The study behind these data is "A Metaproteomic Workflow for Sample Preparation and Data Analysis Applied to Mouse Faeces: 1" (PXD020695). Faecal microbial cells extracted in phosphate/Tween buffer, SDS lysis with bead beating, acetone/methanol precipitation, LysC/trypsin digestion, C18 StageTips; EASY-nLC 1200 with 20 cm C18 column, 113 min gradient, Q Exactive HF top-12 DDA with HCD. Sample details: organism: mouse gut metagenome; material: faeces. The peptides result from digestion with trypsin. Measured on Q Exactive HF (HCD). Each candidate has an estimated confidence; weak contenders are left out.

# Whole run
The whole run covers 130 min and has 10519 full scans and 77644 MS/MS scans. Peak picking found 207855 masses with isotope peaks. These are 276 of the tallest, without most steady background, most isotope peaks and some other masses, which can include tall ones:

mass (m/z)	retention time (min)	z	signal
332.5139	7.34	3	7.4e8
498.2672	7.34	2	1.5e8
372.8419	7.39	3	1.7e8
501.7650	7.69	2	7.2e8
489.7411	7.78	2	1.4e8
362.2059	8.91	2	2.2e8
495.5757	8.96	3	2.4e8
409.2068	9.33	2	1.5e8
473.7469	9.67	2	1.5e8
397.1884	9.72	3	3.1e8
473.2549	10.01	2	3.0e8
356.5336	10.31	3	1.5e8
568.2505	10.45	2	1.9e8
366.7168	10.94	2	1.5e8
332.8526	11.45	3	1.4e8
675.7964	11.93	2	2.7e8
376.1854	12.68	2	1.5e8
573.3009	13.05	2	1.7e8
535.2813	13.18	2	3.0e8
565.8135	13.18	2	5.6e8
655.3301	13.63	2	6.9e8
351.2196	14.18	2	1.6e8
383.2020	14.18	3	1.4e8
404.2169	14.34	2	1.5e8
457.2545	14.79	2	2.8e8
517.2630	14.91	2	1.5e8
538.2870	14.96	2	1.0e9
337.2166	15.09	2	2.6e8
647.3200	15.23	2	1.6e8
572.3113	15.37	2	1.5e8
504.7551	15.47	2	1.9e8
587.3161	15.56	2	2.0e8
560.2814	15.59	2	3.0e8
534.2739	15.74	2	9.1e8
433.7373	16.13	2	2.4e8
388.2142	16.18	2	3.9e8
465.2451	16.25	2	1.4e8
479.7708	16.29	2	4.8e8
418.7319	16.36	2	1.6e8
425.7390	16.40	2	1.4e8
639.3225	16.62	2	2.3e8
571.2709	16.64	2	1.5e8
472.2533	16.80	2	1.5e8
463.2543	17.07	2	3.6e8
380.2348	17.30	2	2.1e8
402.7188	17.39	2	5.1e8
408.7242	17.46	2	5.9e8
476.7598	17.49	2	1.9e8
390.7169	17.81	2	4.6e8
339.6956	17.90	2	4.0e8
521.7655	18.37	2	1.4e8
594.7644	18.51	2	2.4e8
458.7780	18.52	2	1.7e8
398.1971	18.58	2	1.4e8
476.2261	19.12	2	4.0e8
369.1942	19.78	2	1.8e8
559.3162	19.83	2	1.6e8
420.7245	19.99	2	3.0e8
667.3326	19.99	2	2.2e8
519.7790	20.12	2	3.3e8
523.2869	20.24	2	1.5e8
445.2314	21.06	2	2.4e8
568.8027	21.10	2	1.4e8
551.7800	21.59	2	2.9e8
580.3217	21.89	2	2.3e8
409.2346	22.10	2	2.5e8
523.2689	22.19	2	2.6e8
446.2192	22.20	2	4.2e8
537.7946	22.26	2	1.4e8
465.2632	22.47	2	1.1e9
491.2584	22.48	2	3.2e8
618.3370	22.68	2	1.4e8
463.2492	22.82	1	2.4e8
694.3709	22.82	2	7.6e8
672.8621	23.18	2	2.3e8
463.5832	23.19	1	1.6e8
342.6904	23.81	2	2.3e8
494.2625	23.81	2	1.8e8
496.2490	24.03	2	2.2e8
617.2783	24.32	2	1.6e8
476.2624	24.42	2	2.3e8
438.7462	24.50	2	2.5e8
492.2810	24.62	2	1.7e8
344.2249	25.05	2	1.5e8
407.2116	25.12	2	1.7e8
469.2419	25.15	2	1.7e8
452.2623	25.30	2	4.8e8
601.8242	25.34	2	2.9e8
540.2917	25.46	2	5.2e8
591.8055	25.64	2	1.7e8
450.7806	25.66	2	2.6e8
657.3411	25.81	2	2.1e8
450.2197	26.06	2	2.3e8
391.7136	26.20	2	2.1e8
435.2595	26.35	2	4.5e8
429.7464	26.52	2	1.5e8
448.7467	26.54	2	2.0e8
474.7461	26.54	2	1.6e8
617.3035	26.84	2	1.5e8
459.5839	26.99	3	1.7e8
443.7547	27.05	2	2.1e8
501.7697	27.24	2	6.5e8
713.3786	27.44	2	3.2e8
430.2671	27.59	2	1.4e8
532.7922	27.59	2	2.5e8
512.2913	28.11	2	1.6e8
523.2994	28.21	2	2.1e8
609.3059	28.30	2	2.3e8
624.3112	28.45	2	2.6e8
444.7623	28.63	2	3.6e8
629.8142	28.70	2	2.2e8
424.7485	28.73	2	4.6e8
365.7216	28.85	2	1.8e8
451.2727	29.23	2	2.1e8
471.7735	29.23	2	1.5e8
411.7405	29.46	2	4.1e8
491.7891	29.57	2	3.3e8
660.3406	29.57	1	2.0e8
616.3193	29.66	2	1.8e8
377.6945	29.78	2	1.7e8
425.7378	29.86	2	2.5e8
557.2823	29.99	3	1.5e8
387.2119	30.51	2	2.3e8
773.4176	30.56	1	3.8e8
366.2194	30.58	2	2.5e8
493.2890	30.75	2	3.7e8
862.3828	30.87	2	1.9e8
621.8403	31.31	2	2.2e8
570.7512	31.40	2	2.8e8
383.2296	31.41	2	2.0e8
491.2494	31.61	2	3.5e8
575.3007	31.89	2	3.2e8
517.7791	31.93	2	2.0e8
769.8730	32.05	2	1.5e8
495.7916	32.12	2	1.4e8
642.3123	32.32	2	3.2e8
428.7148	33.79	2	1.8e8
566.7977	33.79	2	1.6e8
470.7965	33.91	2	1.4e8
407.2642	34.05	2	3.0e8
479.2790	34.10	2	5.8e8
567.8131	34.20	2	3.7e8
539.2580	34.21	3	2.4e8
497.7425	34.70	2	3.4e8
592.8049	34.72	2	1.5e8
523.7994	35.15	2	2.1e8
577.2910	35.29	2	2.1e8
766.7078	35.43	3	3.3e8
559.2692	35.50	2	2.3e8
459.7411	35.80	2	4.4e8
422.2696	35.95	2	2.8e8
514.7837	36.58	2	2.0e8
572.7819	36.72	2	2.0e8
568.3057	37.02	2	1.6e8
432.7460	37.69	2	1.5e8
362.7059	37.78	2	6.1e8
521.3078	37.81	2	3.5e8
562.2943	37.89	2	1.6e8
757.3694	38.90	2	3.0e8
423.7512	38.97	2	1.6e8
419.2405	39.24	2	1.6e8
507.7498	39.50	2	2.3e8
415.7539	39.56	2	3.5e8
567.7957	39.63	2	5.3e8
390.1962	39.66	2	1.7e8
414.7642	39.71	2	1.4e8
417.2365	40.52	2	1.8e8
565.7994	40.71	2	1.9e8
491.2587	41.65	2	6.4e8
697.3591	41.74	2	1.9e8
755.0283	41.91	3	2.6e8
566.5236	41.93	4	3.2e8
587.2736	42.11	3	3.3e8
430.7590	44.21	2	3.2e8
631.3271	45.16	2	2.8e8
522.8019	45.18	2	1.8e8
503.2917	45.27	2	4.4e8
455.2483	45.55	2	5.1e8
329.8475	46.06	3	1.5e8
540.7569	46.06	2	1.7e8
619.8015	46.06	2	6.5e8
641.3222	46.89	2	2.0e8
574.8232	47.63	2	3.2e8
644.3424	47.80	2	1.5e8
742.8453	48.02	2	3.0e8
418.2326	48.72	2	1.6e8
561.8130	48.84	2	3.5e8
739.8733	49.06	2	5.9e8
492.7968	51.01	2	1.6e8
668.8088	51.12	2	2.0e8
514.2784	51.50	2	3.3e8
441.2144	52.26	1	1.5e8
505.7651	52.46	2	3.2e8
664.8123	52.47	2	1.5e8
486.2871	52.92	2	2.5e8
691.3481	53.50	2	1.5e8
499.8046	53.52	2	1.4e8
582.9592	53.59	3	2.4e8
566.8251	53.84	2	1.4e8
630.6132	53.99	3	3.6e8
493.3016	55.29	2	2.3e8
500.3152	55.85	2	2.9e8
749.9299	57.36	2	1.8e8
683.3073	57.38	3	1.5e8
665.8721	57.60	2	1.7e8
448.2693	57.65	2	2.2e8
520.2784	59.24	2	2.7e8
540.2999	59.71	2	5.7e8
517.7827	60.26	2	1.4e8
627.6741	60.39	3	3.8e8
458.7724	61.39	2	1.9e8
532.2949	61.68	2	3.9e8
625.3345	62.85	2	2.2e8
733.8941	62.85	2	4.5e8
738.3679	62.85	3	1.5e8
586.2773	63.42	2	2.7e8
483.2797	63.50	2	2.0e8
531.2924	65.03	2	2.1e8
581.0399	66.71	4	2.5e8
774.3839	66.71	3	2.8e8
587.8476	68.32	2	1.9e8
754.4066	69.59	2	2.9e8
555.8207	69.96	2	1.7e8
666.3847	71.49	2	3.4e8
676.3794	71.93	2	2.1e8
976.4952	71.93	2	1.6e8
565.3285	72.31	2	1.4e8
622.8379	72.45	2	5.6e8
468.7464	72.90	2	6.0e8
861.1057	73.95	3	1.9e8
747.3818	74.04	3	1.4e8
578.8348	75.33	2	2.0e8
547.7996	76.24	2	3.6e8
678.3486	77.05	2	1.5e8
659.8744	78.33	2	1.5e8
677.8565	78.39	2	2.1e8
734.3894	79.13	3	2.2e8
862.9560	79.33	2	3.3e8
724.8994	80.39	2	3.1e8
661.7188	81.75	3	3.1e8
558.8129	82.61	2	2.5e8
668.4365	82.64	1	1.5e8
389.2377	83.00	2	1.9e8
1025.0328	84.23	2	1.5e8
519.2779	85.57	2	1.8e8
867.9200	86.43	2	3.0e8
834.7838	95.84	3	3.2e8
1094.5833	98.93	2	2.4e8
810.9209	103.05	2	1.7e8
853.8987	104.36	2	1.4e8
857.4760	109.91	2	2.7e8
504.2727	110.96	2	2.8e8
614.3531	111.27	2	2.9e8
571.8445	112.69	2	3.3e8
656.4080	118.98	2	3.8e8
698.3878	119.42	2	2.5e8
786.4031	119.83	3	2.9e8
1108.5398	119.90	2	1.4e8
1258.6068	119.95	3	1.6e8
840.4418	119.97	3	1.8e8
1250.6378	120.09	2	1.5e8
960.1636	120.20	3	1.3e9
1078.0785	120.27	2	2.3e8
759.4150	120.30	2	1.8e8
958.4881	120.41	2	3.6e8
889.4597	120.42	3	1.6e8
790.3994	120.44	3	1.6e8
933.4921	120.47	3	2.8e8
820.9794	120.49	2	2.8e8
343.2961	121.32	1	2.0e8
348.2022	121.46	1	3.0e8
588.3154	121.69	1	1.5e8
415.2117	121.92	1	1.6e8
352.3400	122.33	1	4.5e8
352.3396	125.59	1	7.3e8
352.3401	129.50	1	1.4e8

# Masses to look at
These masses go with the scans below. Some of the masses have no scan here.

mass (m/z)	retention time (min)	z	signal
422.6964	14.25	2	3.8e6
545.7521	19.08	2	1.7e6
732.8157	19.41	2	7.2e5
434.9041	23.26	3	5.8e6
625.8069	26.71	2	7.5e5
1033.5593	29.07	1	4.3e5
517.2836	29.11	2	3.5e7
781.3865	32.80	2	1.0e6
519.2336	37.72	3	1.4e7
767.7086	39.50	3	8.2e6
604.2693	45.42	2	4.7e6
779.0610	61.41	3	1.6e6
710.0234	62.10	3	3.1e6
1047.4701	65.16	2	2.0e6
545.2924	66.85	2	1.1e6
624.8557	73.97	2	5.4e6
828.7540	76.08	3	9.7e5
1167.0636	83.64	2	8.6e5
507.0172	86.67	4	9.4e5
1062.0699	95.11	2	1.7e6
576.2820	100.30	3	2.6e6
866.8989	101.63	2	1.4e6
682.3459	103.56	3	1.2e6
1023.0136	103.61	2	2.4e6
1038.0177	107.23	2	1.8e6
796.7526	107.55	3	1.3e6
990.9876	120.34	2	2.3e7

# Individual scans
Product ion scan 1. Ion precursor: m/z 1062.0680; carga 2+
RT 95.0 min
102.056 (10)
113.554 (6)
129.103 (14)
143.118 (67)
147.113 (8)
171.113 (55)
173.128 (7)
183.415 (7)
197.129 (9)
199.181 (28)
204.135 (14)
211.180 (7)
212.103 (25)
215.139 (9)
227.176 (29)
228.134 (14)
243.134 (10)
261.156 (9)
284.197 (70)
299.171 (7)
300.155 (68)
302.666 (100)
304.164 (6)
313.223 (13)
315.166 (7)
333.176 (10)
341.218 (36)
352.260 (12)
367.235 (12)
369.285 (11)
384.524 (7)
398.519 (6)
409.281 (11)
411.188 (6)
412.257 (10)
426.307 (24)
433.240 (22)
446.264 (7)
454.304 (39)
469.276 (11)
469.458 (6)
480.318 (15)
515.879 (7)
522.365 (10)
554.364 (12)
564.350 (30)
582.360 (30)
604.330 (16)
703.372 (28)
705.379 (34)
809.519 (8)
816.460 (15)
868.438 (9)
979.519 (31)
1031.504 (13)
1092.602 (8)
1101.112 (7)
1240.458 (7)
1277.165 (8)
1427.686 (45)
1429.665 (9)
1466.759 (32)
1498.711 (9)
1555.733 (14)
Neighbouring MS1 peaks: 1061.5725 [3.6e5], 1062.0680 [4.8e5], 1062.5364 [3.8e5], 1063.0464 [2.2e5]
Ions assigned: 147.113 [y1 +K] | 204.135 [y2 +G] | 333.176 [y3 +E] | 446.264 [y4 +I] | 604.330 [y6 +GT] | 705.379 [y7 +T] | 868.438 [y8 +Y] | 1031.504 [y9 +Y] | 1427.686 [y13] | 1498.711 [y14 +A] | 1555.733 [y15 +G] | 227.176 [b2 +IL] | 284.197 [b3 +G] | 454.304 [b5 +IG] | 129.103 [y1-H2O] | 315.166 [y3-H2O] | 199.181 [a2] | 426.307 [a5] | 228.134 [internal GIG] | 299.171 [internal GIGA] | 300.155 [internal IEG] | 341.218 [internal LGIG] | 102.056 [imm. E]
Best hit: ILGIGIGAPNANYYTGTIEGK isolated at M+1
Reliability: 99%

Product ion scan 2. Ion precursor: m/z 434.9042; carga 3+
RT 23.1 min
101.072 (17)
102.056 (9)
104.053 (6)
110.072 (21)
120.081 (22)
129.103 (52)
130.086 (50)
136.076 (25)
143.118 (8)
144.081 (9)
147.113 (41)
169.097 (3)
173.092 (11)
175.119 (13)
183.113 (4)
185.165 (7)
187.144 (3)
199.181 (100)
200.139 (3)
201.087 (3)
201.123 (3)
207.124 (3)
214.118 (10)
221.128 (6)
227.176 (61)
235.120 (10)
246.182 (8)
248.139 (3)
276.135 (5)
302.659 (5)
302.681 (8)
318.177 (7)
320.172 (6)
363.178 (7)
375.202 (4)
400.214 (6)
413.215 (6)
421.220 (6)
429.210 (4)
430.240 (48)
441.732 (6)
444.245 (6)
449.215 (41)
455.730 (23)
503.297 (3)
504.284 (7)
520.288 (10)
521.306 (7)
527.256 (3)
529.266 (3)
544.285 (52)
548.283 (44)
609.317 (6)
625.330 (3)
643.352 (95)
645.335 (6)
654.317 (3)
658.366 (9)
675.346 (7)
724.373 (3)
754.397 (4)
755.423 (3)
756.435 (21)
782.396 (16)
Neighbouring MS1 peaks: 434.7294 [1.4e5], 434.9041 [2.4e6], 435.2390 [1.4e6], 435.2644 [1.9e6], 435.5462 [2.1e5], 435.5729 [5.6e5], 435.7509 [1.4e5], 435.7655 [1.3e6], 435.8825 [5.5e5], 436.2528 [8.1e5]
Ions assigned: 147.113 [y1 +K] | 246.182 [y2 +V] | 521.306 [y4 +QF] | 658.366 [y5 +H] | 755.423 [y6 +P] | 320.172 [b2 +RY] | 449.215 [b3 +E] | 548.283 [b4 +V] | 645.335 [b5 +P] | 782.396 [b6 +H] | 455.730 [b7^2 +Q] | 529.266 [b8^2 +F] | 129.103 [y1-H2O] | 130.086 [y1-NH3] | 503.297 [y4-H2O] | 504.284 [y4-NH3] | 421.220 [a3] | 520.288 [a4] | 754.397 [a6] | 363.178 [internal PHQ] | 375.202 [internal QFV] | 609.317 [internal PHQFV] | 101.072 [imm. Q] | 102.056 [imm. E] | 110.072 [imm. H] | 120.081 [imm. F] | 136.076 [imm. Y]
Best hit: RYEVPHQFVK
Reliability: 99%

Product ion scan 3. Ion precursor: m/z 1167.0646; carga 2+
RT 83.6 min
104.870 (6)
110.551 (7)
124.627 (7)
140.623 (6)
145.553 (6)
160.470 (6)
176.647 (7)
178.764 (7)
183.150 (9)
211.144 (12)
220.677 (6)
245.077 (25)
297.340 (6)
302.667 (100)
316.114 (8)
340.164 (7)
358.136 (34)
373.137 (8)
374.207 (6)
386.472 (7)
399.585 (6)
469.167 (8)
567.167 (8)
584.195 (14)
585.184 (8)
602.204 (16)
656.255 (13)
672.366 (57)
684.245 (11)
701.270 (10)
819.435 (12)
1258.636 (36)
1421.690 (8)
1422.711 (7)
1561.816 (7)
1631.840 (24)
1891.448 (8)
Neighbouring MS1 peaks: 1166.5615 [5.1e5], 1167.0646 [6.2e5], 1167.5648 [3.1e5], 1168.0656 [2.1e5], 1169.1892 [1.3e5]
Ions assigned: 672.366 [y6] | 819.435 [y7 +F] | 1258.636 [y11] | 1421.690 [y12 +Y] | 1631.840 [y14 +PI] | 245.077 [b2 +DE] | 316.114 [b3 +A] | 373.137 [b4 +G] | 602.204 [b6 +ND] | 701.270 [b7 +V] | 469.167 [b5-H2O] | 584.195 [b6-H2O] | 585.184 [b6-NH3] | 684.245 [b7-NH3] | 183.150 [internal PI-CO] | 211.144 [internal PI] | 340.164 [internal PNQ] | 358.136 [internal AGND] | 374.207 [internal PIY]
Best hit: DEAGNDVPIYPENVFPNQSVK isolated at M+1
Reliability: 90%

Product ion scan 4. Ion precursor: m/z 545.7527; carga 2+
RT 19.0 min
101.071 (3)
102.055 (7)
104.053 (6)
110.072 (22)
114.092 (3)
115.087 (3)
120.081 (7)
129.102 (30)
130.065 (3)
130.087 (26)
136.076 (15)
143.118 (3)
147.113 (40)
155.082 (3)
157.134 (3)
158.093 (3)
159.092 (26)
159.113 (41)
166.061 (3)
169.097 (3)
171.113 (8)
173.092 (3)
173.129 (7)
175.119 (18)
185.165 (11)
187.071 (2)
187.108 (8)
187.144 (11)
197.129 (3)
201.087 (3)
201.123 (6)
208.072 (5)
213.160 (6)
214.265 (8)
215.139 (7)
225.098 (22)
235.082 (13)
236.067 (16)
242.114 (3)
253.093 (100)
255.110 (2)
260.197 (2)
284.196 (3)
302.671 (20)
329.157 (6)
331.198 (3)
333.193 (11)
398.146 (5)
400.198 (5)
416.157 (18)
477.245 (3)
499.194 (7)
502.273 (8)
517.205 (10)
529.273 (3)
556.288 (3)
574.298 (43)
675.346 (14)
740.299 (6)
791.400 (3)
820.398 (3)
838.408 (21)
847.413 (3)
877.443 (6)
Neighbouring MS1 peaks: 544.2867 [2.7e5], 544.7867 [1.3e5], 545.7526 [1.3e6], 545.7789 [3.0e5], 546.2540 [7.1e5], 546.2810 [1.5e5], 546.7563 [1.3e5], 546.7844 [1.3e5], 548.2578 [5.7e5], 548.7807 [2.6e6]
Ions assigned: 147.113 [y1 +K] | 333.193 [y2 +W] | 477.245 [y4 +GS] | 574.298 [y5 +P] | 675.346 [y6 +T] | 838.408 [y7 +Y] | 253.093 [b2 +DH] | 416.157 [b3 +Y] | 517.205 [b4 +T] | 129.102 [y1-H2O] | 130.087 [y1-NH3] | 556.288 [y5-H2O] | 820.398 [y7-H2O] | 235.082 [b2-H2O] | 398.146 [b3-H2O] | 499.194 [b4-H2O] | 740.299 [b7-H2O] | 225.098 [a2] | 155.082 [internal PG] | 242.114 [internal PGS] | 110.072 [imm. H] | 136.076 [imm. Y] | 159.092 [imm. W]
Best hit: DHYTPGSWK
Reliability: 99%

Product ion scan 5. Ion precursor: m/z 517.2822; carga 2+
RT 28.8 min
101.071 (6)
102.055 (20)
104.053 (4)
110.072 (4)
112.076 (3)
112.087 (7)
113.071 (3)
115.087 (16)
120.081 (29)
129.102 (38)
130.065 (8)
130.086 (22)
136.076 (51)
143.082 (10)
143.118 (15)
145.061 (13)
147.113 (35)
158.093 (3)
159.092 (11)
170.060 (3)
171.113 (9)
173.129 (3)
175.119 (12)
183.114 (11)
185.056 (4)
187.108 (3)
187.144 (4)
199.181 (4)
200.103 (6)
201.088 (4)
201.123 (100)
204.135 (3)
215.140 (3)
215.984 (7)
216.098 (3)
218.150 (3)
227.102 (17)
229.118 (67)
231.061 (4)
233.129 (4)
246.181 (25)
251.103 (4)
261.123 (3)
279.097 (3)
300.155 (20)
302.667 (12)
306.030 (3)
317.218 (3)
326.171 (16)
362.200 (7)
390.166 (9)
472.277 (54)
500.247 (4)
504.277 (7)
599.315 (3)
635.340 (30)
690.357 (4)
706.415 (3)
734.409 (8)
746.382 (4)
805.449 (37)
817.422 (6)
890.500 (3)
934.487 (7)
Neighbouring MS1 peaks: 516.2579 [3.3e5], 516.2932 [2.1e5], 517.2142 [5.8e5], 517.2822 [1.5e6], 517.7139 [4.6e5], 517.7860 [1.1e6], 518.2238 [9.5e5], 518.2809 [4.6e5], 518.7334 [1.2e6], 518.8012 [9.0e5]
Ions assigned: 147.113 [y1 +K] | 246.181 [y2 +V] | 472.277 [y4 +PE] | 635.340 [y5 +Y] | 734.409 [y6 +V] | 805.449 [y7 +A] | 934.487 [y8 +E] | 229.118 [b2 +VE] | 300.155 [b3 +A] | 129.102 [y1-H2O] | 130.086 [y1-NH3] | 201.123 [a2] | 143.118 [internal AV-CO] | 171.113 [internal AV] | 201.088 [internal EA] | 227.102 [internal PE] | 233.129 [internal YP-CO] | 261.123 [internal YP] | 326.171 [internal PEV] | 390.166 [internal YPE] | 102.055 [imm. E] | 136.076 [imm. Y]
Best hit: VEAVYPEVK
Reliability: 98%

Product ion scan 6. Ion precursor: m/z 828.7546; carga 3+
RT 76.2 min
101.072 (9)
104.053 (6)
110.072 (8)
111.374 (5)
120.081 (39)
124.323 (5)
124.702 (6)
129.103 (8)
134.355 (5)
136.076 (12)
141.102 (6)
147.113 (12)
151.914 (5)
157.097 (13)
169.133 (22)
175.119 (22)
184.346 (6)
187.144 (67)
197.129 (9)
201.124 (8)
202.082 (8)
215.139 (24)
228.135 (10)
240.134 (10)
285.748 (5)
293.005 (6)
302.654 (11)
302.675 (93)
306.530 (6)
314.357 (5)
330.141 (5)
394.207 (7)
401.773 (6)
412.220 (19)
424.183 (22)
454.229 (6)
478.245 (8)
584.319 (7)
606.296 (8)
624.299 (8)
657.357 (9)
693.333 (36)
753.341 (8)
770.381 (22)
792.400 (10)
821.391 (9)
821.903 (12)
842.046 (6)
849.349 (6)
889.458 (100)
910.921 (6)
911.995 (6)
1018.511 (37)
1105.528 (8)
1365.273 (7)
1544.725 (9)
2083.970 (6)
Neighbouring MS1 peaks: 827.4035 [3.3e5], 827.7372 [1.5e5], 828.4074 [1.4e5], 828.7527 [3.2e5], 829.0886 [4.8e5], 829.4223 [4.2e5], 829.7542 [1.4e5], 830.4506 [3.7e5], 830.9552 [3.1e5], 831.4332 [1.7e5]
Ions assigned: 175.119 [y1 +R] | 478.245 [y4 +ATM] | 606.296 [y5 +Q] | 693.333 [y6 +S] | 792.400 [y7 +V] | 889.458 [y8 +P] | 1018.511 [y9 +E] | 1105.528 [y10 +S] | 1544.725 [y15] | 821.391 [y16^2 +P] | 657.357 [b8] | 240.134 [b3-H2O] | 412.220 [b5-H2O] | 228.135 [internal AVG] | 424.183 [internal PPGGD] | 101.072 [imm. Q] | 104.053 [imm. M]
Best hit: GSLTAVGAVSPPGGDLSEPVSQATMR
Reliability: 90%

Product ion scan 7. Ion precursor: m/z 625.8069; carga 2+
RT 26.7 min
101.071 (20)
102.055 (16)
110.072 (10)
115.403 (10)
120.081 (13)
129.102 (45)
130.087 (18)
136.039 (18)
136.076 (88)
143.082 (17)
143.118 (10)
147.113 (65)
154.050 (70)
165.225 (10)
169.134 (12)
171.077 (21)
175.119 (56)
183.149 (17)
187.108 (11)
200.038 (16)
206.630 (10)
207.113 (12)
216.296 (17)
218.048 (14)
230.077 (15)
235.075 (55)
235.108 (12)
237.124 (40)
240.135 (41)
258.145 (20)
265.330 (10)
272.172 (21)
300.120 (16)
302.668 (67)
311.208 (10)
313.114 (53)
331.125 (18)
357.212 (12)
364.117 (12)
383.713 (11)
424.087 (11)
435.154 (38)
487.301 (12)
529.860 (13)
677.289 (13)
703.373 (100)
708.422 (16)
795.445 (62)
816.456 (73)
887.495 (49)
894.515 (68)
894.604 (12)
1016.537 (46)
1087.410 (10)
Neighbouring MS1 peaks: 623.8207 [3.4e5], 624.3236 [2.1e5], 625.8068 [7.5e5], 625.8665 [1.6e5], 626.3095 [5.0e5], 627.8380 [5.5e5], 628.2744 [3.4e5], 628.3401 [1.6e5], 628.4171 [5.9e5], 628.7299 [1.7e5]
Ions assigned: 175.119 [y1 +R] | 487.301 [y4 +QAL] | 703.373 [y6 +N[Deamidated]T] | 816.456 [y7 +I] | 887.495 [y8 +A] | 1016.537 [y9 +E] | 235.075 [b2 +SM[Oxidation]] | 364.117 [b3 +E] | 435.154 [b4 +A] | 171.077 [b2-CH4SO] | 300.120 [b3-CH4SO] | 101.071 [imm. Q] | 102.055 [imm. E]
Best hit: SM[Oxidation]EAIN[Deamidated]TQALR
Reliability: 80%
Other possibilities: SM[Oxidation]EAINTQ[Deamidated]ALR, probability 15%
The peaks do not settle the modification site.

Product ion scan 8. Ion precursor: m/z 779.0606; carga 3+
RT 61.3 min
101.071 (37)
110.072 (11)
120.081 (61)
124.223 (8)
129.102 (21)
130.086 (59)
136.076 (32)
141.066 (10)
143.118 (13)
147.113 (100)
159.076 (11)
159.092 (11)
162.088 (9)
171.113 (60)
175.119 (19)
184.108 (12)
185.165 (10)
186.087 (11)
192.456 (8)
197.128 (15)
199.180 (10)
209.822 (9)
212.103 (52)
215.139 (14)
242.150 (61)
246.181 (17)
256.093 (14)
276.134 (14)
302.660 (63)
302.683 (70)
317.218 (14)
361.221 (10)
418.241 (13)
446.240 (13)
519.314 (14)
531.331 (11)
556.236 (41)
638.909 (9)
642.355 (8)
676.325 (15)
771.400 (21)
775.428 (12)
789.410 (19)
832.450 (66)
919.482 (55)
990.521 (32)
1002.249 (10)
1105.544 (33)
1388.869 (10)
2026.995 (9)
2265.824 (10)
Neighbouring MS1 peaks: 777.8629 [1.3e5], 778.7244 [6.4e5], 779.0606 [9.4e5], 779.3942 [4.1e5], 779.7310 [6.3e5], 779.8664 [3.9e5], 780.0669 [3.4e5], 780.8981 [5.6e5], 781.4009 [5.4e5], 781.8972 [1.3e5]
Ions assigned: 147.113 [y1 +K] | 246.181 [y2 +V] | 317.218 [y3 +A] | 519.314 [y5 +TT] | 775.428 [y7 +QQ] | 832.450 [y8 +G] | 919.482 [y9 +S] | 990.521 [y10 +A] | 1105.544 [y11 +D] | 171.113 [b2 +IG] | 242.150 [b3 +A] | 446.240 [b5 +FG] | 789.410 [b8 +LTE] | 129.102 [y1-H2O] | 130.086 [y1-NH3] | 642.355 [b7-H2O] | 771.400 [b8-H2O] | 143.118 [a2] | 418.241 [a5] | 141.066 [internal GT-H2O] | 159.076 [internal GT] | 184.108 [internal PN-CO] | 186.087 [internal NA] | 197.128 [internal LT-H2O] | 212.103 [internal PN] | 215.139 [internal LT] | 276.134 [internal GAF] | 556.236 [internal PNAGTD] | 101.071 [imm. Q] | 120.081 [imm. F]
Best hit: IGAFGLTEPNAGTDASGQQTTAVK isolated at M+1
Reliability: 95%

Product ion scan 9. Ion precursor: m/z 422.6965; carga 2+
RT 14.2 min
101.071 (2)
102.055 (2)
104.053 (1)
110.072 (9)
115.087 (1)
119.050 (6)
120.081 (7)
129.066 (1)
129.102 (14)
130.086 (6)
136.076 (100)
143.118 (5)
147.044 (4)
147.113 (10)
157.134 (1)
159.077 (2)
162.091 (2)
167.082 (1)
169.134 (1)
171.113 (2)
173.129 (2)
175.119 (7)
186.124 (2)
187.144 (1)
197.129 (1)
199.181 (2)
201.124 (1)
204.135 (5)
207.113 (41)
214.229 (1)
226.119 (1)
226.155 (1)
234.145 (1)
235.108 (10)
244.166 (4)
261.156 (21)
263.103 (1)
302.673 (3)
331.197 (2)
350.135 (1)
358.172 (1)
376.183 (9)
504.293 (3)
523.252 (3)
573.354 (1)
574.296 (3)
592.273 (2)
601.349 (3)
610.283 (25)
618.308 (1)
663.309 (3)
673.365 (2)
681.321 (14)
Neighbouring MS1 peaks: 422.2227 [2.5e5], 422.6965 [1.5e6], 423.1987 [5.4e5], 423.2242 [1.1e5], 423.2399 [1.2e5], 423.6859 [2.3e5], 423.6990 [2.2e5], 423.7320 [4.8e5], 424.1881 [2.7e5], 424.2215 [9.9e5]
Ions assigned: 147.113 [y1 +K] | 204.135 [y2 +G] | 261.156 [y3 +G] | 376.183 [y4 +D] | 523.252 [y5 +F] | 610.283 [y6 +S] | 681.321 [y7 +A] | 235.108 [b2 +YA] | 129.102 [y1-H2O] | 130.086 [y1-NH3] | 186.124 [y2-H2O] | 358.172 [y4-H2O] | 592.273 [y6-H2O] | 663.309 [y7-H2O] | 207.113 [a2] | 159.077 [internal AS] | 263.103 [internal FD] | 350.135 [internal SFD] | 120.081 [imm. F] | 136.076 [imm. Y]
Best hit: YASFDGGK
Reliability: 99%

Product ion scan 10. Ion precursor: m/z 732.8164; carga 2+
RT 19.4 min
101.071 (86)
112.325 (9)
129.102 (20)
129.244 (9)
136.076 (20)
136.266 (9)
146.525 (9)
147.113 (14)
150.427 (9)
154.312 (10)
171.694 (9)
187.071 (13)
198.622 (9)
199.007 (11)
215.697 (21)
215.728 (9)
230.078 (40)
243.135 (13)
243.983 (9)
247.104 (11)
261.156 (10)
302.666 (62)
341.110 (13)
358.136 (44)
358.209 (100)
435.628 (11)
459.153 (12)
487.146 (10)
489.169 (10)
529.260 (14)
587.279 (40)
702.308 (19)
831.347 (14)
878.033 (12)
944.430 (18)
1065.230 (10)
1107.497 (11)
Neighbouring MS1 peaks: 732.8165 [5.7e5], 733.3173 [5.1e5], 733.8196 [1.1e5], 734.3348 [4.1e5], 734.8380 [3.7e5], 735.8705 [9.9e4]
Ions assigned: 147.113 [y1 +K] | 261.156 [y2 +N] | 358.209 [y3 +P] | 587.279 [y5 +ND] | 702.308 [y6 +D] | 831.347 [y7 +E] | 944.430 [y8 +L] | 1107.497 [y9 +Y] | 230.078 [b2 +DN] | 358.136 [b3 +Q] | 129.102 [y1-H2O] | 341.110 [b3-NH3] | 243.135 [internal LE] | 101.071 [imm. Q] | 136.076 [imm. Y]
Best hit: DNQYLEDNDPNK
Reliability: 99%

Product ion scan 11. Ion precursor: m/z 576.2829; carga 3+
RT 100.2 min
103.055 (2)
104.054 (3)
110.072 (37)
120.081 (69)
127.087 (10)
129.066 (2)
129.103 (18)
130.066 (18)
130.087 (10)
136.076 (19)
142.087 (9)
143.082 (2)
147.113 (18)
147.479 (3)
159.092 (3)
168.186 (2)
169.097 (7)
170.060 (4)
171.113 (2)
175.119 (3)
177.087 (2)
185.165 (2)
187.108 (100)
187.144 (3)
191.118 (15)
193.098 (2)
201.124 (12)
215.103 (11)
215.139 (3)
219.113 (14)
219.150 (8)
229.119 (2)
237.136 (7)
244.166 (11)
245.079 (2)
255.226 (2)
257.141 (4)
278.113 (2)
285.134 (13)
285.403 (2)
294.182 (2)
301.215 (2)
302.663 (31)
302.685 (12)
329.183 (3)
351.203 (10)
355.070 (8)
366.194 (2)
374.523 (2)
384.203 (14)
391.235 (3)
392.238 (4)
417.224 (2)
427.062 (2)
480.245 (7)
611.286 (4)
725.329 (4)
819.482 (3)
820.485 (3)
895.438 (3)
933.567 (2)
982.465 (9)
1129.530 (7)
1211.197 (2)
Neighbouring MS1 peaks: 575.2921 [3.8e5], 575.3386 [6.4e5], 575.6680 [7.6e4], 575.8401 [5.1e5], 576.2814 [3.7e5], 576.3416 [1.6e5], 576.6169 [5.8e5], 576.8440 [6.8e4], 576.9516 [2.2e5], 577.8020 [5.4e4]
Ions assigned: 147.113 [y1 +K] | 294.182 [y2 +F] | 351.203 [y3 +G] | 480.245 [y4 +E] | 611.286 [y5 +M] | 725.329 [y6 +N] | 895.438 [y8 +GL] | 982.465 [y9 +S] | 1129.530 [y10 +F] | 215.103 [b2 +DV] | 129.103 [y1-H2O] | 130.087 [y1-NH3] | 187.108 [a2] | 171.113 [internal GL] | 237.136 [internal VH] | 257.141 [internal HF-CO] | 285.134 [internal HF] | 384.203 [internal FVH] | 104.054 [imm. M] | 110.072 [imm. H] | 120.081 [imm. F]
Best hit: DVFVHFSGLNMEGFK
Reliability: 99%

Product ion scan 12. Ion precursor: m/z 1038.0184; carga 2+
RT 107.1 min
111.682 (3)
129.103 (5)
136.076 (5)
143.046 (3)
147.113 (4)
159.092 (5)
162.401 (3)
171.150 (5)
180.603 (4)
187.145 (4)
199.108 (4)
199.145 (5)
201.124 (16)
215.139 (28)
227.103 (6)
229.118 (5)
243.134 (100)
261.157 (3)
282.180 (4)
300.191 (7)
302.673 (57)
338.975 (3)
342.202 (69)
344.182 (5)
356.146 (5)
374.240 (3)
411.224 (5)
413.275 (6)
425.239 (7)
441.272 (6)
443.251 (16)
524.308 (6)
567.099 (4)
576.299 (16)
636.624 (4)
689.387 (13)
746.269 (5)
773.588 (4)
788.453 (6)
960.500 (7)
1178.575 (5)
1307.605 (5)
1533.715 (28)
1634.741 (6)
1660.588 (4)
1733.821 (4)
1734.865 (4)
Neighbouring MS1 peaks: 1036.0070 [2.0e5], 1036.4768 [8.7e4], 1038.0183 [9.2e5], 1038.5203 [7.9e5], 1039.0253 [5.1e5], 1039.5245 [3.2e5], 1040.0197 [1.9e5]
Ions assigned: no assignments
Best hit: unidentified

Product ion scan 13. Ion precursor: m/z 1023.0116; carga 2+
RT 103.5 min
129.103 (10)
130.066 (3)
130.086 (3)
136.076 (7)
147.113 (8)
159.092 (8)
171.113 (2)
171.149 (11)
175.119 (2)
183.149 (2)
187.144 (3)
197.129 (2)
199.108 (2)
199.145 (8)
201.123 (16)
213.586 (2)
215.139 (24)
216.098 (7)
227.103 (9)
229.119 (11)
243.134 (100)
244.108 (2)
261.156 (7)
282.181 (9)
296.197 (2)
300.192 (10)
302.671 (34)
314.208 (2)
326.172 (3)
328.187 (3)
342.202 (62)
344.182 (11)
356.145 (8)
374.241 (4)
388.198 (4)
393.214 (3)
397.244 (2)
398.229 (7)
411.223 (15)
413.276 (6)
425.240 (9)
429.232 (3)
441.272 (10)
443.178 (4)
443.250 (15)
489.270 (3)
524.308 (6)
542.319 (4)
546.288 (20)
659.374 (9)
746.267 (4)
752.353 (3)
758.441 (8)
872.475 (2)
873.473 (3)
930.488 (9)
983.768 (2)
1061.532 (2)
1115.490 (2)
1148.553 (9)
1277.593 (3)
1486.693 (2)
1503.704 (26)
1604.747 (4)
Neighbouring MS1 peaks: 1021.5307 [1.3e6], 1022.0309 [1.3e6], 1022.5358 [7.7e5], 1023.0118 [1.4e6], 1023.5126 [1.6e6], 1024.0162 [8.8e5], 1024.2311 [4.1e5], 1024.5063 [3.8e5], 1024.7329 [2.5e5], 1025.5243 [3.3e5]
Ions assigned: 147.113 [y1 +K] | 261.156 [y2 +N] | 374.241 [y3 +L] | 489.270 [y4 +D] | 546.288 [y5 +G] | 659.374 [y6 +I] | 758.441 [y7 +V] | 873.473 [y8 +D] | 930.488 [y9 +G] | 1061.532 [y10 +M] | 1148.553 [y11 +S] | 1503.704 [y14 +PEE] | 752.353 [y14^2] | 1604.747 [y15 +T] | 243.134 [b2 +LE] | 342.202 [b3 +V] | 441.272 [b4 +V] | 542.319 [b5 +T] | 129.103 [y1-H2O] | 130.086 [y1-NH3] | 524.308 [b5-H2O] | 215.139 [a2] | 314.208 [a3] | 413.276 [a4] | 171.113 [internal IG] | 171.149 [internal VV-CO] | 199.108 [internal TP] | 199.145 [internal VV] | 201.123 [internal VT] | 227.103 [internal PE] | 229.119 [internal EV] | 282.181 [internal VVT-H2O] | 300.192 [internal VVT] | 328.187 [internal EVV] | 356.145 [internal PEE] | 397.244 [internal VVTP] | 429.232 [internal EVVT] | 443.178 [internal PEES]
Best hit: LEVVTPEESMGDVIGDLNK
Reliability: 99%

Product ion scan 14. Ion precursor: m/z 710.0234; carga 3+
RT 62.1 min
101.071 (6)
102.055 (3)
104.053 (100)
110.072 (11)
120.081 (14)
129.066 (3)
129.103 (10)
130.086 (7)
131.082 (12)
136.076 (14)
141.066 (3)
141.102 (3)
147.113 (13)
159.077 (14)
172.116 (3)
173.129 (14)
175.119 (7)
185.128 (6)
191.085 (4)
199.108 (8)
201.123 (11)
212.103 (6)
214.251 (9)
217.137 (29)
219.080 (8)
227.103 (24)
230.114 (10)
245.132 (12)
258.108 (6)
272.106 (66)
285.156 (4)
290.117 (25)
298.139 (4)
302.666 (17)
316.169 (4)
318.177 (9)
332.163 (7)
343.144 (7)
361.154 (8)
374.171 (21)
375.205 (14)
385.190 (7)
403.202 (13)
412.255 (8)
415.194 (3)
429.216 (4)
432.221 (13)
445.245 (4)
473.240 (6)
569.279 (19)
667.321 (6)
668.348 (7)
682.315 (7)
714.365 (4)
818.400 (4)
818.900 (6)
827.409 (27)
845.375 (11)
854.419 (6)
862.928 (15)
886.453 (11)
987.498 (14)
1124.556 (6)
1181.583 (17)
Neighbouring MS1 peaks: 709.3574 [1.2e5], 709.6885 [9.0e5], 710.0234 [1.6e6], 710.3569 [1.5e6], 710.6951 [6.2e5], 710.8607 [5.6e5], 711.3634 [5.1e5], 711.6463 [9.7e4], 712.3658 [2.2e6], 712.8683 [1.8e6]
Ions assigned: 147.113 [y1 +K] | 131.082 [y2^2 +N] | 318.177 [y3 +G] | 432.221 [y4 +N] | 569.279 [y5 +H] | 668.348 [y6 +V] | 886.453 [y8 +FA] | 987.498 [y9 +T] | 1124.556 [y10 +H] | 1181.583 [y11 +G] | 714.365 [y13^2 +FV] | 827.409 [y15^2 +PE] | 862.928 [y16^2 +A] | 159.077 [b2 +AS] | 290.117 [b3 +M] | 403.202 [b4 +I] | 129.103 [y1-H2O] | 130.086 [y1-NH3] | 415.194 [y4-NH3] | 818.400 [y15-H2O^2] | 818.900 [y15-NH3^2] | 854.419 [y16-NH3^2] | 141.066 [b2-H2O] | 272.106 [b3-H2O] | 385.190 [b4-H2O] | 375.205 [a4] | 185.128 [internal IA] | 191.085 [internal SM-CO] | 199.108 [internal PE-CO] | 217.137 [internal MI-CO] | 219.080 [internal SM] | 227.103 [internal PE] | 245.132 [internal MI] | 298.139 [internal APE] | 316.169 [internal MIA] | 332.163 [internal SMI] | 374.171 [internal PEF] | 473.240 [internal PEFV] | 667.321 [internal PEFVGH] | 102.055 [imm. E] | 104.053 [imm. M] | 110.072 [imm. H] | 120.081 [imm. F]
Best hit: ASMIAPEFVGHTFAVHNGNK isolated at M+1
Reliability: 99%

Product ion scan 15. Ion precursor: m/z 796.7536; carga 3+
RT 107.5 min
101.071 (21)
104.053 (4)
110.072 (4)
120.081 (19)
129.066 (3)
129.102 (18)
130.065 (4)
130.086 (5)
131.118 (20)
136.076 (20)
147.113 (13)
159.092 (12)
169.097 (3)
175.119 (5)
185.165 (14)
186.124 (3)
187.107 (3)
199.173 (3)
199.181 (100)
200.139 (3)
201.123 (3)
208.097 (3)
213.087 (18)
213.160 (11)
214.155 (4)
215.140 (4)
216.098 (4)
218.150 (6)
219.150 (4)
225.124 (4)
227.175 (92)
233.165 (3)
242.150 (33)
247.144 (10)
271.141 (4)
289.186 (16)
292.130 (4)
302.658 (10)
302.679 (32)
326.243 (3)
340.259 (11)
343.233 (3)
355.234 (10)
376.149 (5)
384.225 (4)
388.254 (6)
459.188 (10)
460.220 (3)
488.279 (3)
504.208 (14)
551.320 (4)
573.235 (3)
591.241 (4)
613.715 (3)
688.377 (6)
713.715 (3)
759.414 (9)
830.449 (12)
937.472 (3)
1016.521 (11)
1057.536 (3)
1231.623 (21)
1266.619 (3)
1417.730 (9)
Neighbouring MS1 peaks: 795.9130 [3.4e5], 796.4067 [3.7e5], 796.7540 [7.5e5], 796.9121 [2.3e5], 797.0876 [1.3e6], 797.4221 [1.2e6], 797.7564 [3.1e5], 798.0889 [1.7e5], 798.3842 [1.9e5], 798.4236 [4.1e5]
Ions assigned: 147.113 [y1 +K] | 218.150 [y2 +A] | 289.186 [y3 +A] | 388.254 [y4 +V] | 551.320 [y5 +Y] | 688.377 [y6 +H] | 759.414 [y7 +A] | 830.449 [y8 +A] | 1016.521 [y9 +W] | 1231.623 [y11 +SQ] | 1417.730 [y13 +SV] | 227.175 [b2 +LI] | 340.259 [b3 +I] | 129.102 [y1-H2O] | 130.086 [y1-NH3] | 200.139 [y2-H2O] | 201.123 [y2-NH3] | 199.181 [a2] | 169.097 [internal SV-H2O] | 187.107 [internal SV] | 213.087 [internal PD] | 214.155 [internal IQ-CO] | 216.098 [internal QS] | 242.150 [internal IQ] | 292.130 [internal YQ] | 355.234 [internal IIQ] | 376.149 [internal PDY] | 504.208 [internal QPDY] | 591.241 [internal PDYQS] | 101.071 [imm. Q] | 110.072 [imm. H] | 136.076 [imm. Y] | 159.092 [imm. W]
Best hit: LIIQPDYQSVSQWAAHYVAAK
Reliability: 99%

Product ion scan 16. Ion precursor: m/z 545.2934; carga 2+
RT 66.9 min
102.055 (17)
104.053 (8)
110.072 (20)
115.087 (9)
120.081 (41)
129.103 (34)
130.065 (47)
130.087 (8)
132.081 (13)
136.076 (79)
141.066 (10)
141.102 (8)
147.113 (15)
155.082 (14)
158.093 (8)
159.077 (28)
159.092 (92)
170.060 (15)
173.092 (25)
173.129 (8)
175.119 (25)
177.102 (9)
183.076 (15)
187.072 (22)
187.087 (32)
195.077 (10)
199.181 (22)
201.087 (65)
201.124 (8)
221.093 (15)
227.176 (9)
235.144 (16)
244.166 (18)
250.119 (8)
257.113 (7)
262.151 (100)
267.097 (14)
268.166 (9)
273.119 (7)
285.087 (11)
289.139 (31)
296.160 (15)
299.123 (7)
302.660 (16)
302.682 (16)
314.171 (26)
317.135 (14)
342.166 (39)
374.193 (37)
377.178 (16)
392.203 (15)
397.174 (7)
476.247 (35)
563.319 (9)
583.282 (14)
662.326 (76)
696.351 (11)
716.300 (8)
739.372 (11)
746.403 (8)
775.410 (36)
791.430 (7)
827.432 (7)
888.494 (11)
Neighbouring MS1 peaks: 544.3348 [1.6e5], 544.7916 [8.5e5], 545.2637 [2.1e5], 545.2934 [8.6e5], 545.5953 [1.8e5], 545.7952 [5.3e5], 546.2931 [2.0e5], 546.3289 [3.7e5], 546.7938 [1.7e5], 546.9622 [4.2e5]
Ions assigned: 175.119 [y1 +R] | 262.151 [y2 +S] | 377.178 [y3 +D] | 476.247 [y4 +V] | 662.326 [y5 +W] | 775.410 [y6 +L] | 888.494 [y7 +L] | 201.087 [b2 +EA] | 314.171 [b3 +L] | 827.432 [b7] | 158.093 [y1-NH3] | 183.076 [b2-H2O] | 296.160 [b3-H2O] | 102.055 [a1] | 173.092 [a2] | 199.181 [internal LL-CO] | 227.176 [internal LL] | 159.092 [imm. W]
Best hit: EALLWVDSR isolated at M+1
Reliability: 99%

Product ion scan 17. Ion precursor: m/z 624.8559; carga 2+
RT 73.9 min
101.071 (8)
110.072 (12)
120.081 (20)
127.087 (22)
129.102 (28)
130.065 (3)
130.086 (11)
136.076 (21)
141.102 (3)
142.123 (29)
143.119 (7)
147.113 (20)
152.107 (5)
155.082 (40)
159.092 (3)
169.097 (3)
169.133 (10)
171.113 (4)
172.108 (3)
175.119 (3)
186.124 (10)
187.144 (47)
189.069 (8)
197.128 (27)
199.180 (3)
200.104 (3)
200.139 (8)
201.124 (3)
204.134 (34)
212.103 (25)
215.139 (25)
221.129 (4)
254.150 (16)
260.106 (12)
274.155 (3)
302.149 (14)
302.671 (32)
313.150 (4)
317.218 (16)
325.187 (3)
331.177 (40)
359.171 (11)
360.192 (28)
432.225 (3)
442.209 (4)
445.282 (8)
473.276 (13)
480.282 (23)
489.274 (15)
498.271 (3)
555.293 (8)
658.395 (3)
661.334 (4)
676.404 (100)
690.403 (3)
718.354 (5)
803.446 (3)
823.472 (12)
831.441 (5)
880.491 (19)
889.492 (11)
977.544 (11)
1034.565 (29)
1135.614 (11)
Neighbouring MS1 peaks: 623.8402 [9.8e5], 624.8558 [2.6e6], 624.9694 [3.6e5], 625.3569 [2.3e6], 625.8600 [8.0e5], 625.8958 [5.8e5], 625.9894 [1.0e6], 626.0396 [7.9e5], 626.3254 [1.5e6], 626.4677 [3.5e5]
Ions assigned: 147.113 [y1 +K] | 204.134 [y2 +G] | 317.218 [y3 +I] | 480.282 [y4 +Y] | 676.404 [y6 +PV] | 823.472 [y7 +F] | 880.491 [y8 +G] | 977.544 [y9 +P] | 489.274 [y9^2] | 1034.565 [y10 +G] | 1135.614 [y11 +T] | 215.139 [b2 +IT] | 129.102 [y1-H2O] | 130.086 [y1-NH3] | 186.124 [y2-H2O] | 197.128 [b2-H2O] | 254.150 [b3-H2O] | 555.293 [b6-H2O] | 187.144 [a2] | 127.087 [internal GP-CO] | 143.119 [internal IG-CO] | 155.082 [internal GP] | 171.113 [internal IG] | 212.103 [internal GPG] | 302.149 [internal PGF] | 313.150 [internal TGPG] | 359.171 [internal GPGF] | 360.192 [internal PVY] | 473.276 [internal PVYI] | 498.271 [internal PGFPV] | 661.334 [internal PGFPVY] | 120.081 [imm. F] | 136.076 [imm. Y]
Best hit: ITGPGFPVYIGK
Reliability: 99%

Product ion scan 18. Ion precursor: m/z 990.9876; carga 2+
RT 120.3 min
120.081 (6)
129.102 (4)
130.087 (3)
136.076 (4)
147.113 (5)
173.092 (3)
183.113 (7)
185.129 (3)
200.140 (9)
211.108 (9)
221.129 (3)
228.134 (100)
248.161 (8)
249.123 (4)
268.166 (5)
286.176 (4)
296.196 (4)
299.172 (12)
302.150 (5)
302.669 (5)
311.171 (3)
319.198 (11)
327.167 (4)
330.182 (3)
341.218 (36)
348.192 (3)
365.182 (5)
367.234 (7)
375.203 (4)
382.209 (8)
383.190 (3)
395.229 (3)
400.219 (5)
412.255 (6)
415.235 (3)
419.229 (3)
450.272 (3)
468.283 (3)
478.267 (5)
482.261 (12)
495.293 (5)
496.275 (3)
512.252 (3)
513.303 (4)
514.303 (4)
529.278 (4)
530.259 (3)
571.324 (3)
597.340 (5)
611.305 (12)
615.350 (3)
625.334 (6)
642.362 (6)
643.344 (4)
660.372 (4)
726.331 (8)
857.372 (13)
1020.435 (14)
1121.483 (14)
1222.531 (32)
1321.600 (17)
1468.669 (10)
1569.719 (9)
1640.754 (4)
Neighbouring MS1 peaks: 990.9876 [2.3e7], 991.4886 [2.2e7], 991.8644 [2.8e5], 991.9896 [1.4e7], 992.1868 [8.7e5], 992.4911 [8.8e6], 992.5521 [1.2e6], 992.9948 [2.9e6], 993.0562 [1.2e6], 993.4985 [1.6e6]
Ions assigned: no assignments
Best hit: no confident match

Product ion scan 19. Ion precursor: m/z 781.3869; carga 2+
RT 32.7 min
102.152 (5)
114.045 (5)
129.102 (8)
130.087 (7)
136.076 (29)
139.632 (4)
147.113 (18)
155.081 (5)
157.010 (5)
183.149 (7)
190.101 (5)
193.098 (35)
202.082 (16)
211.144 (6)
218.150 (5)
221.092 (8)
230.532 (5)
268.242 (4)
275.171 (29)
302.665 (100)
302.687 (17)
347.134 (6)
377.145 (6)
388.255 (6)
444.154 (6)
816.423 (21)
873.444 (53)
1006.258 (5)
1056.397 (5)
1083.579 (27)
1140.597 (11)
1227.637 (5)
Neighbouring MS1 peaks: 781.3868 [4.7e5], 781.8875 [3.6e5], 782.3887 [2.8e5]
Ions assigned: 147.113 [y1 +K] | 218.150 [y2 +A] | 275.171 [y3 +G] | 388.255 [y4 +I] | 816.423 [y8] | 873.444 [y9 +G] | 1083.579 [y11 +PL] | 1140.597 [y12 +G] | 1227.637 [y13 +S] | 221.092 [b2 +GY] | 129.102 [y1-H2O] | 130.087 [y1-NH3] | 193.098 [a2] | 155.081 [internal GP] | 183.149 [internal PL-CO] | 202.082 [internal NS] | 211.144 [internal PL] | 136.076 [imm. Y]
Best hit: GYNSGPLGGDQQIGAK
Reliability: 99%

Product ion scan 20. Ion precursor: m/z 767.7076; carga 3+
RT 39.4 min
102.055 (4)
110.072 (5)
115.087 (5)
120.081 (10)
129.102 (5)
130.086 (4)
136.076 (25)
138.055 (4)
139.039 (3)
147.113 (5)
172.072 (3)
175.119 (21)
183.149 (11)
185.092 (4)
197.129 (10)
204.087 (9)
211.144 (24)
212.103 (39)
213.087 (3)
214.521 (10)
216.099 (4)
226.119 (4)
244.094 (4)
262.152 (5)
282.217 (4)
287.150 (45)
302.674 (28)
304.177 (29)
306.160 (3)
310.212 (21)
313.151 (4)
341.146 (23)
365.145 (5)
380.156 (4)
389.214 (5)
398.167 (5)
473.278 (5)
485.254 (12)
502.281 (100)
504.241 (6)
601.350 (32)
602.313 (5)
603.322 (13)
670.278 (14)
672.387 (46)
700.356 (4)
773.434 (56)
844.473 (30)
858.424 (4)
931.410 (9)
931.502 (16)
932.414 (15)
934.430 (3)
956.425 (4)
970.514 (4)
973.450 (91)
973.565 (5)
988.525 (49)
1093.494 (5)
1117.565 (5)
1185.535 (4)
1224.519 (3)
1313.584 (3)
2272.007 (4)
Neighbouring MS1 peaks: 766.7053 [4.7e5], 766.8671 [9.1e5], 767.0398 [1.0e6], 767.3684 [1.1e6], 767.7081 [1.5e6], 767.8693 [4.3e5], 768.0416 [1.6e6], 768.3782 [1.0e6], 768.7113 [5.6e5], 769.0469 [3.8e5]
Ions assigned: 175.119 [y1 +R] | 306.160 [y2 +M] | 502.281 [y4 +PV] | 601.350 [y5 +V] | 672.387 [y6 +A] | 773.434 [y7 +T] | 844.473 [y8 +A] | 931.502 [y9 +S] | 988.525 [y10 +G] | 1117.565 [y11 +E] | 304.177 [b2 +FR] | 700.356 [b7] | 858.424 [b9 +GT] | 973.450 [b10 +D] | 1313.584 [b13 +PNE] | 485.254 [y4-NH3] | 970.514 [y10-H2O] | 287.150 [b2-NH3] | 956.425 [b10-NH3] | 172.072 [internal GN] | 185.092 [internal DP-CO] | 197.129 [internal VP] | 212.103 [internal PN] | 213.087 [internal DP] | 216.099 [internal GSA] | 226.119 [internal PGA] | 244.094 [internal NE] | 341.146 [internal PNE] | 398.167 [internal PNEG] | 102.055 [imm. E] | 120.081 [imm. F]
Best hit: FRPGAGNGTDPNEGSATAVPVMR
Reliability: 99%

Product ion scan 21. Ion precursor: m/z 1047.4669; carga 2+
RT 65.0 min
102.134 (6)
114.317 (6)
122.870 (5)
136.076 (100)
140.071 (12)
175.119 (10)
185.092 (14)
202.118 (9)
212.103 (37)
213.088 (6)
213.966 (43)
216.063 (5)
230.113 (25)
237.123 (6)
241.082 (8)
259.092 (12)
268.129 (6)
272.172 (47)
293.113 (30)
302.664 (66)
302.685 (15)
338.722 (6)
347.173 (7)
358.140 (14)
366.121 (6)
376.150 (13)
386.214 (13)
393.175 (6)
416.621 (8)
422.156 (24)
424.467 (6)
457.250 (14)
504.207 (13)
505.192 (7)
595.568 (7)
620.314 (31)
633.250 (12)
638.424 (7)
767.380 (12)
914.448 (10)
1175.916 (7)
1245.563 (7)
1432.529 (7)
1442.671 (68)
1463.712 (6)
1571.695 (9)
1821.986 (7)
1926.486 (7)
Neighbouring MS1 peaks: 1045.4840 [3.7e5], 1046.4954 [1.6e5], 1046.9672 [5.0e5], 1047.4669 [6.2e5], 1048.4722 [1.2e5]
Ions assigned: 175.119 [y1 +R] | 272.172 [y2 +P] | 386.214 [y3 +N] | 457.250 [y4 +A] | 620.314 [y5 +Y] | 767.380 [y6 +F] | 914.448 [y7 +F] | 1442.671 [y12] | 1571.695 [y13 +E] | 230.113 [b2 +QT] | 393.175 [b3 +Y] | 212.103 [b2-H2O] | 213.088 [b2-NH3] | 376.150 [b3-NH3] | 504.207 [b4-H2O] | 505.192 [b4-NH3] | 633.250 [b5-H2O] | 202.118 [a2] | 241.082 [internal EE-H2O] | 259.092 [internal EE] | 293.113 [internal YE] | 422.156 [internal YEE] | 136.076 [imm. Y]
Best hit: QTYEEPTSNEFFYANPR isolated at M+1
Reliability: 99%

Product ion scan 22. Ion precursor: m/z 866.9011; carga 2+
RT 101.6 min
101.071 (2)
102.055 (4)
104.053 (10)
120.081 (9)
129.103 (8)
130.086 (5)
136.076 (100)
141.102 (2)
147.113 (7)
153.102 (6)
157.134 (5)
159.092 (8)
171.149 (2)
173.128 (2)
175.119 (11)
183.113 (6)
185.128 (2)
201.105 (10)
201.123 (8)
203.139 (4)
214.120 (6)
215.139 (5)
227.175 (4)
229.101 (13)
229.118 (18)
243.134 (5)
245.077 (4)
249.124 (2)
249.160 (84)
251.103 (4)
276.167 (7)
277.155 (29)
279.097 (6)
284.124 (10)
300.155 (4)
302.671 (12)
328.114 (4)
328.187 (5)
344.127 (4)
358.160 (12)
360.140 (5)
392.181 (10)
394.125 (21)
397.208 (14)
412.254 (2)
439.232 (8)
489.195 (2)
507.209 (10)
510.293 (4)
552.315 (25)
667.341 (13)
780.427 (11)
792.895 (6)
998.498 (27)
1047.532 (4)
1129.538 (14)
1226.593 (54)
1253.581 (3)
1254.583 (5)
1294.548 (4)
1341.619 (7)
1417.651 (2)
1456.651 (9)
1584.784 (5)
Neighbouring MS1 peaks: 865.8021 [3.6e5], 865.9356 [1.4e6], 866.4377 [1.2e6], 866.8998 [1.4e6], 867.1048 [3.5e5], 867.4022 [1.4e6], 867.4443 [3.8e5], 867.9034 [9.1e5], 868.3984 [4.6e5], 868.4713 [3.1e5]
Ions assigned: 175.119 [y1 +R] | 276.167 [y2 +T] | 439.232 [y3 +Y] | 552.315 [y4 +L] | 667.341 [y5 +D] | 780.427 [y6 +L] | 277.155 [b2 +IY] | 392.181 [b3 +D] | 507.209 [b4 +D] | 1294.548 [b11] | 489.195 [b4-H2O] | 249.160 [a2] | 173.128 [internal SL-CO] | 183.113 [internal SL-H2O] | 201.123 [internal SL] | 229.118 [internal LD] | 251.103 [internal YD-CO] | 279.097 [internal YD] | 328.114 [internal DDP] | 394.125 [internal YDD] | 104.053 [imm. M] | 136.076 [imm. Y]
Best hit: IYDDPDM[Oxidation]SLDLYTR
Reliability: 80%
Other possibilities: IYDDP[Oxidation]DMSLDLYTR, probability 5%
The peaks do not settle the modification site.

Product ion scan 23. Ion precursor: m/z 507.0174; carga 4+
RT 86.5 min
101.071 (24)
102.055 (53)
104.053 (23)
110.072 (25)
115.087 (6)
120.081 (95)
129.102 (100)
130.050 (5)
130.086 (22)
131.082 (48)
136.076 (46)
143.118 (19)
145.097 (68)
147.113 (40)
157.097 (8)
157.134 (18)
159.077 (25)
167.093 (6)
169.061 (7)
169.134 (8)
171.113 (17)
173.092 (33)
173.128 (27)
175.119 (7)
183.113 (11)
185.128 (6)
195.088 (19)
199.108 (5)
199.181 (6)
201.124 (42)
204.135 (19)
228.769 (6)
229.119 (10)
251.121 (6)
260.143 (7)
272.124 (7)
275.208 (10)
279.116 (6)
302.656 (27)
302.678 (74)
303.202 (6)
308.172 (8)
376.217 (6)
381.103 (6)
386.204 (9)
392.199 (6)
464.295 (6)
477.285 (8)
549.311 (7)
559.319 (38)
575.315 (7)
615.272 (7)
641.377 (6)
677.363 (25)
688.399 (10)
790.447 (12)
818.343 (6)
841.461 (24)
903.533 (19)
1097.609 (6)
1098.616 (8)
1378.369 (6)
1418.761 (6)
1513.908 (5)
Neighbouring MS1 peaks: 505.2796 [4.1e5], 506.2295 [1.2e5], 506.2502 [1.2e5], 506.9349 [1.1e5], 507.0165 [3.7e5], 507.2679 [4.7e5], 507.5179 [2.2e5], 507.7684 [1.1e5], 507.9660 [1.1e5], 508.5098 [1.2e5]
Ions assigned: 147.113 [y1 +K] | 275.208 [y2 +K] | 477.285 [y4 +AM] | 677.363 [y6 +AE] | 790.447 [y7 +I] | 903.533 [y8 +L] | 1097.609 [y10 +GH] | 549.311 [y10^2] | 641.377 [y12^2 +AI] | 201.124 [b2 +IS] | 386.204 [b4 +AN] | 615.272 [b6 +ND] | 129.102 [y1-H2O] | 130.086 [y1-NH3] | 183.113 [b2-H2O] | 173.128 [a2] | 272.124 [internal AEA] | 308.172 [internal IGH] | 102.055 [imm. E] | 104.053 [imm. M] | 110.072 [imm. H] | 1098.616 [y10 iso1]
Best hit: ISANNDEAIGHLIAEAMKK
Reliability: 99%

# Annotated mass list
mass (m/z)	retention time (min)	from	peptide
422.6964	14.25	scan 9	YASFDGGK
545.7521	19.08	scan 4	DHYTPGSWK
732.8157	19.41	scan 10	DNQYLEDNDPNK
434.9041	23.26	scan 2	RYEVPHQFVK
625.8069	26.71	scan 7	SM[Oxidation]EAIN[Deamidated]TQALR (site uncertain)
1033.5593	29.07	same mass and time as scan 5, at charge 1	VEAVYPEVK
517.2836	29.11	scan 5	VEAVYPEVK
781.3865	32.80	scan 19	GYNSGPLGGDQQIGAK
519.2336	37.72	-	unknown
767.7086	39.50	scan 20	FRPGAGNGTDPNEGSATAVPVMR
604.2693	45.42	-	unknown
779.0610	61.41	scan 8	IGAFGLTEPNAGTDASGQQTTAVK isolated at M+1
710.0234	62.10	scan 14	ASMIAPEFVGHTFAVHNGNK isolated at M+1
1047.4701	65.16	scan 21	QTYEEPTSNEFFYANPR isolated at M+1
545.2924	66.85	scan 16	EALLWVDSR isolated at M+1
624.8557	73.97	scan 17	ITGPGFPVYIGK
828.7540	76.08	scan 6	GSLTAVGAVSPPGGDLSEPVSQATMR
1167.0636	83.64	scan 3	DEAGNDVPIYPENVFPNQSVK isolated at M+1
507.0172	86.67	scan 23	ISANNDEAIGHLIAEAMKK
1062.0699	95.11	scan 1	ILGIGIGAPNANYYTGTIEGK isolated at M+1
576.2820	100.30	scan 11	DVFVHFSGLNMEGFK
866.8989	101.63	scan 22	IYDDPDM[Oxidation]SLDLYTR (site uncertain)
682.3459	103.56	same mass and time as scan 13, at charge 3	LEVVTPEESMGDVIGDLNK
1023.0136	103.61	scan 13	LEVVTPEESMGDVIGDLNK
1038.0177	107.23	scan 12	unknown
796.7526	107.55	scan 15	LIIQPDYQSVSQWAAHYVAAK
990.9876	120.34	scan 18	unknown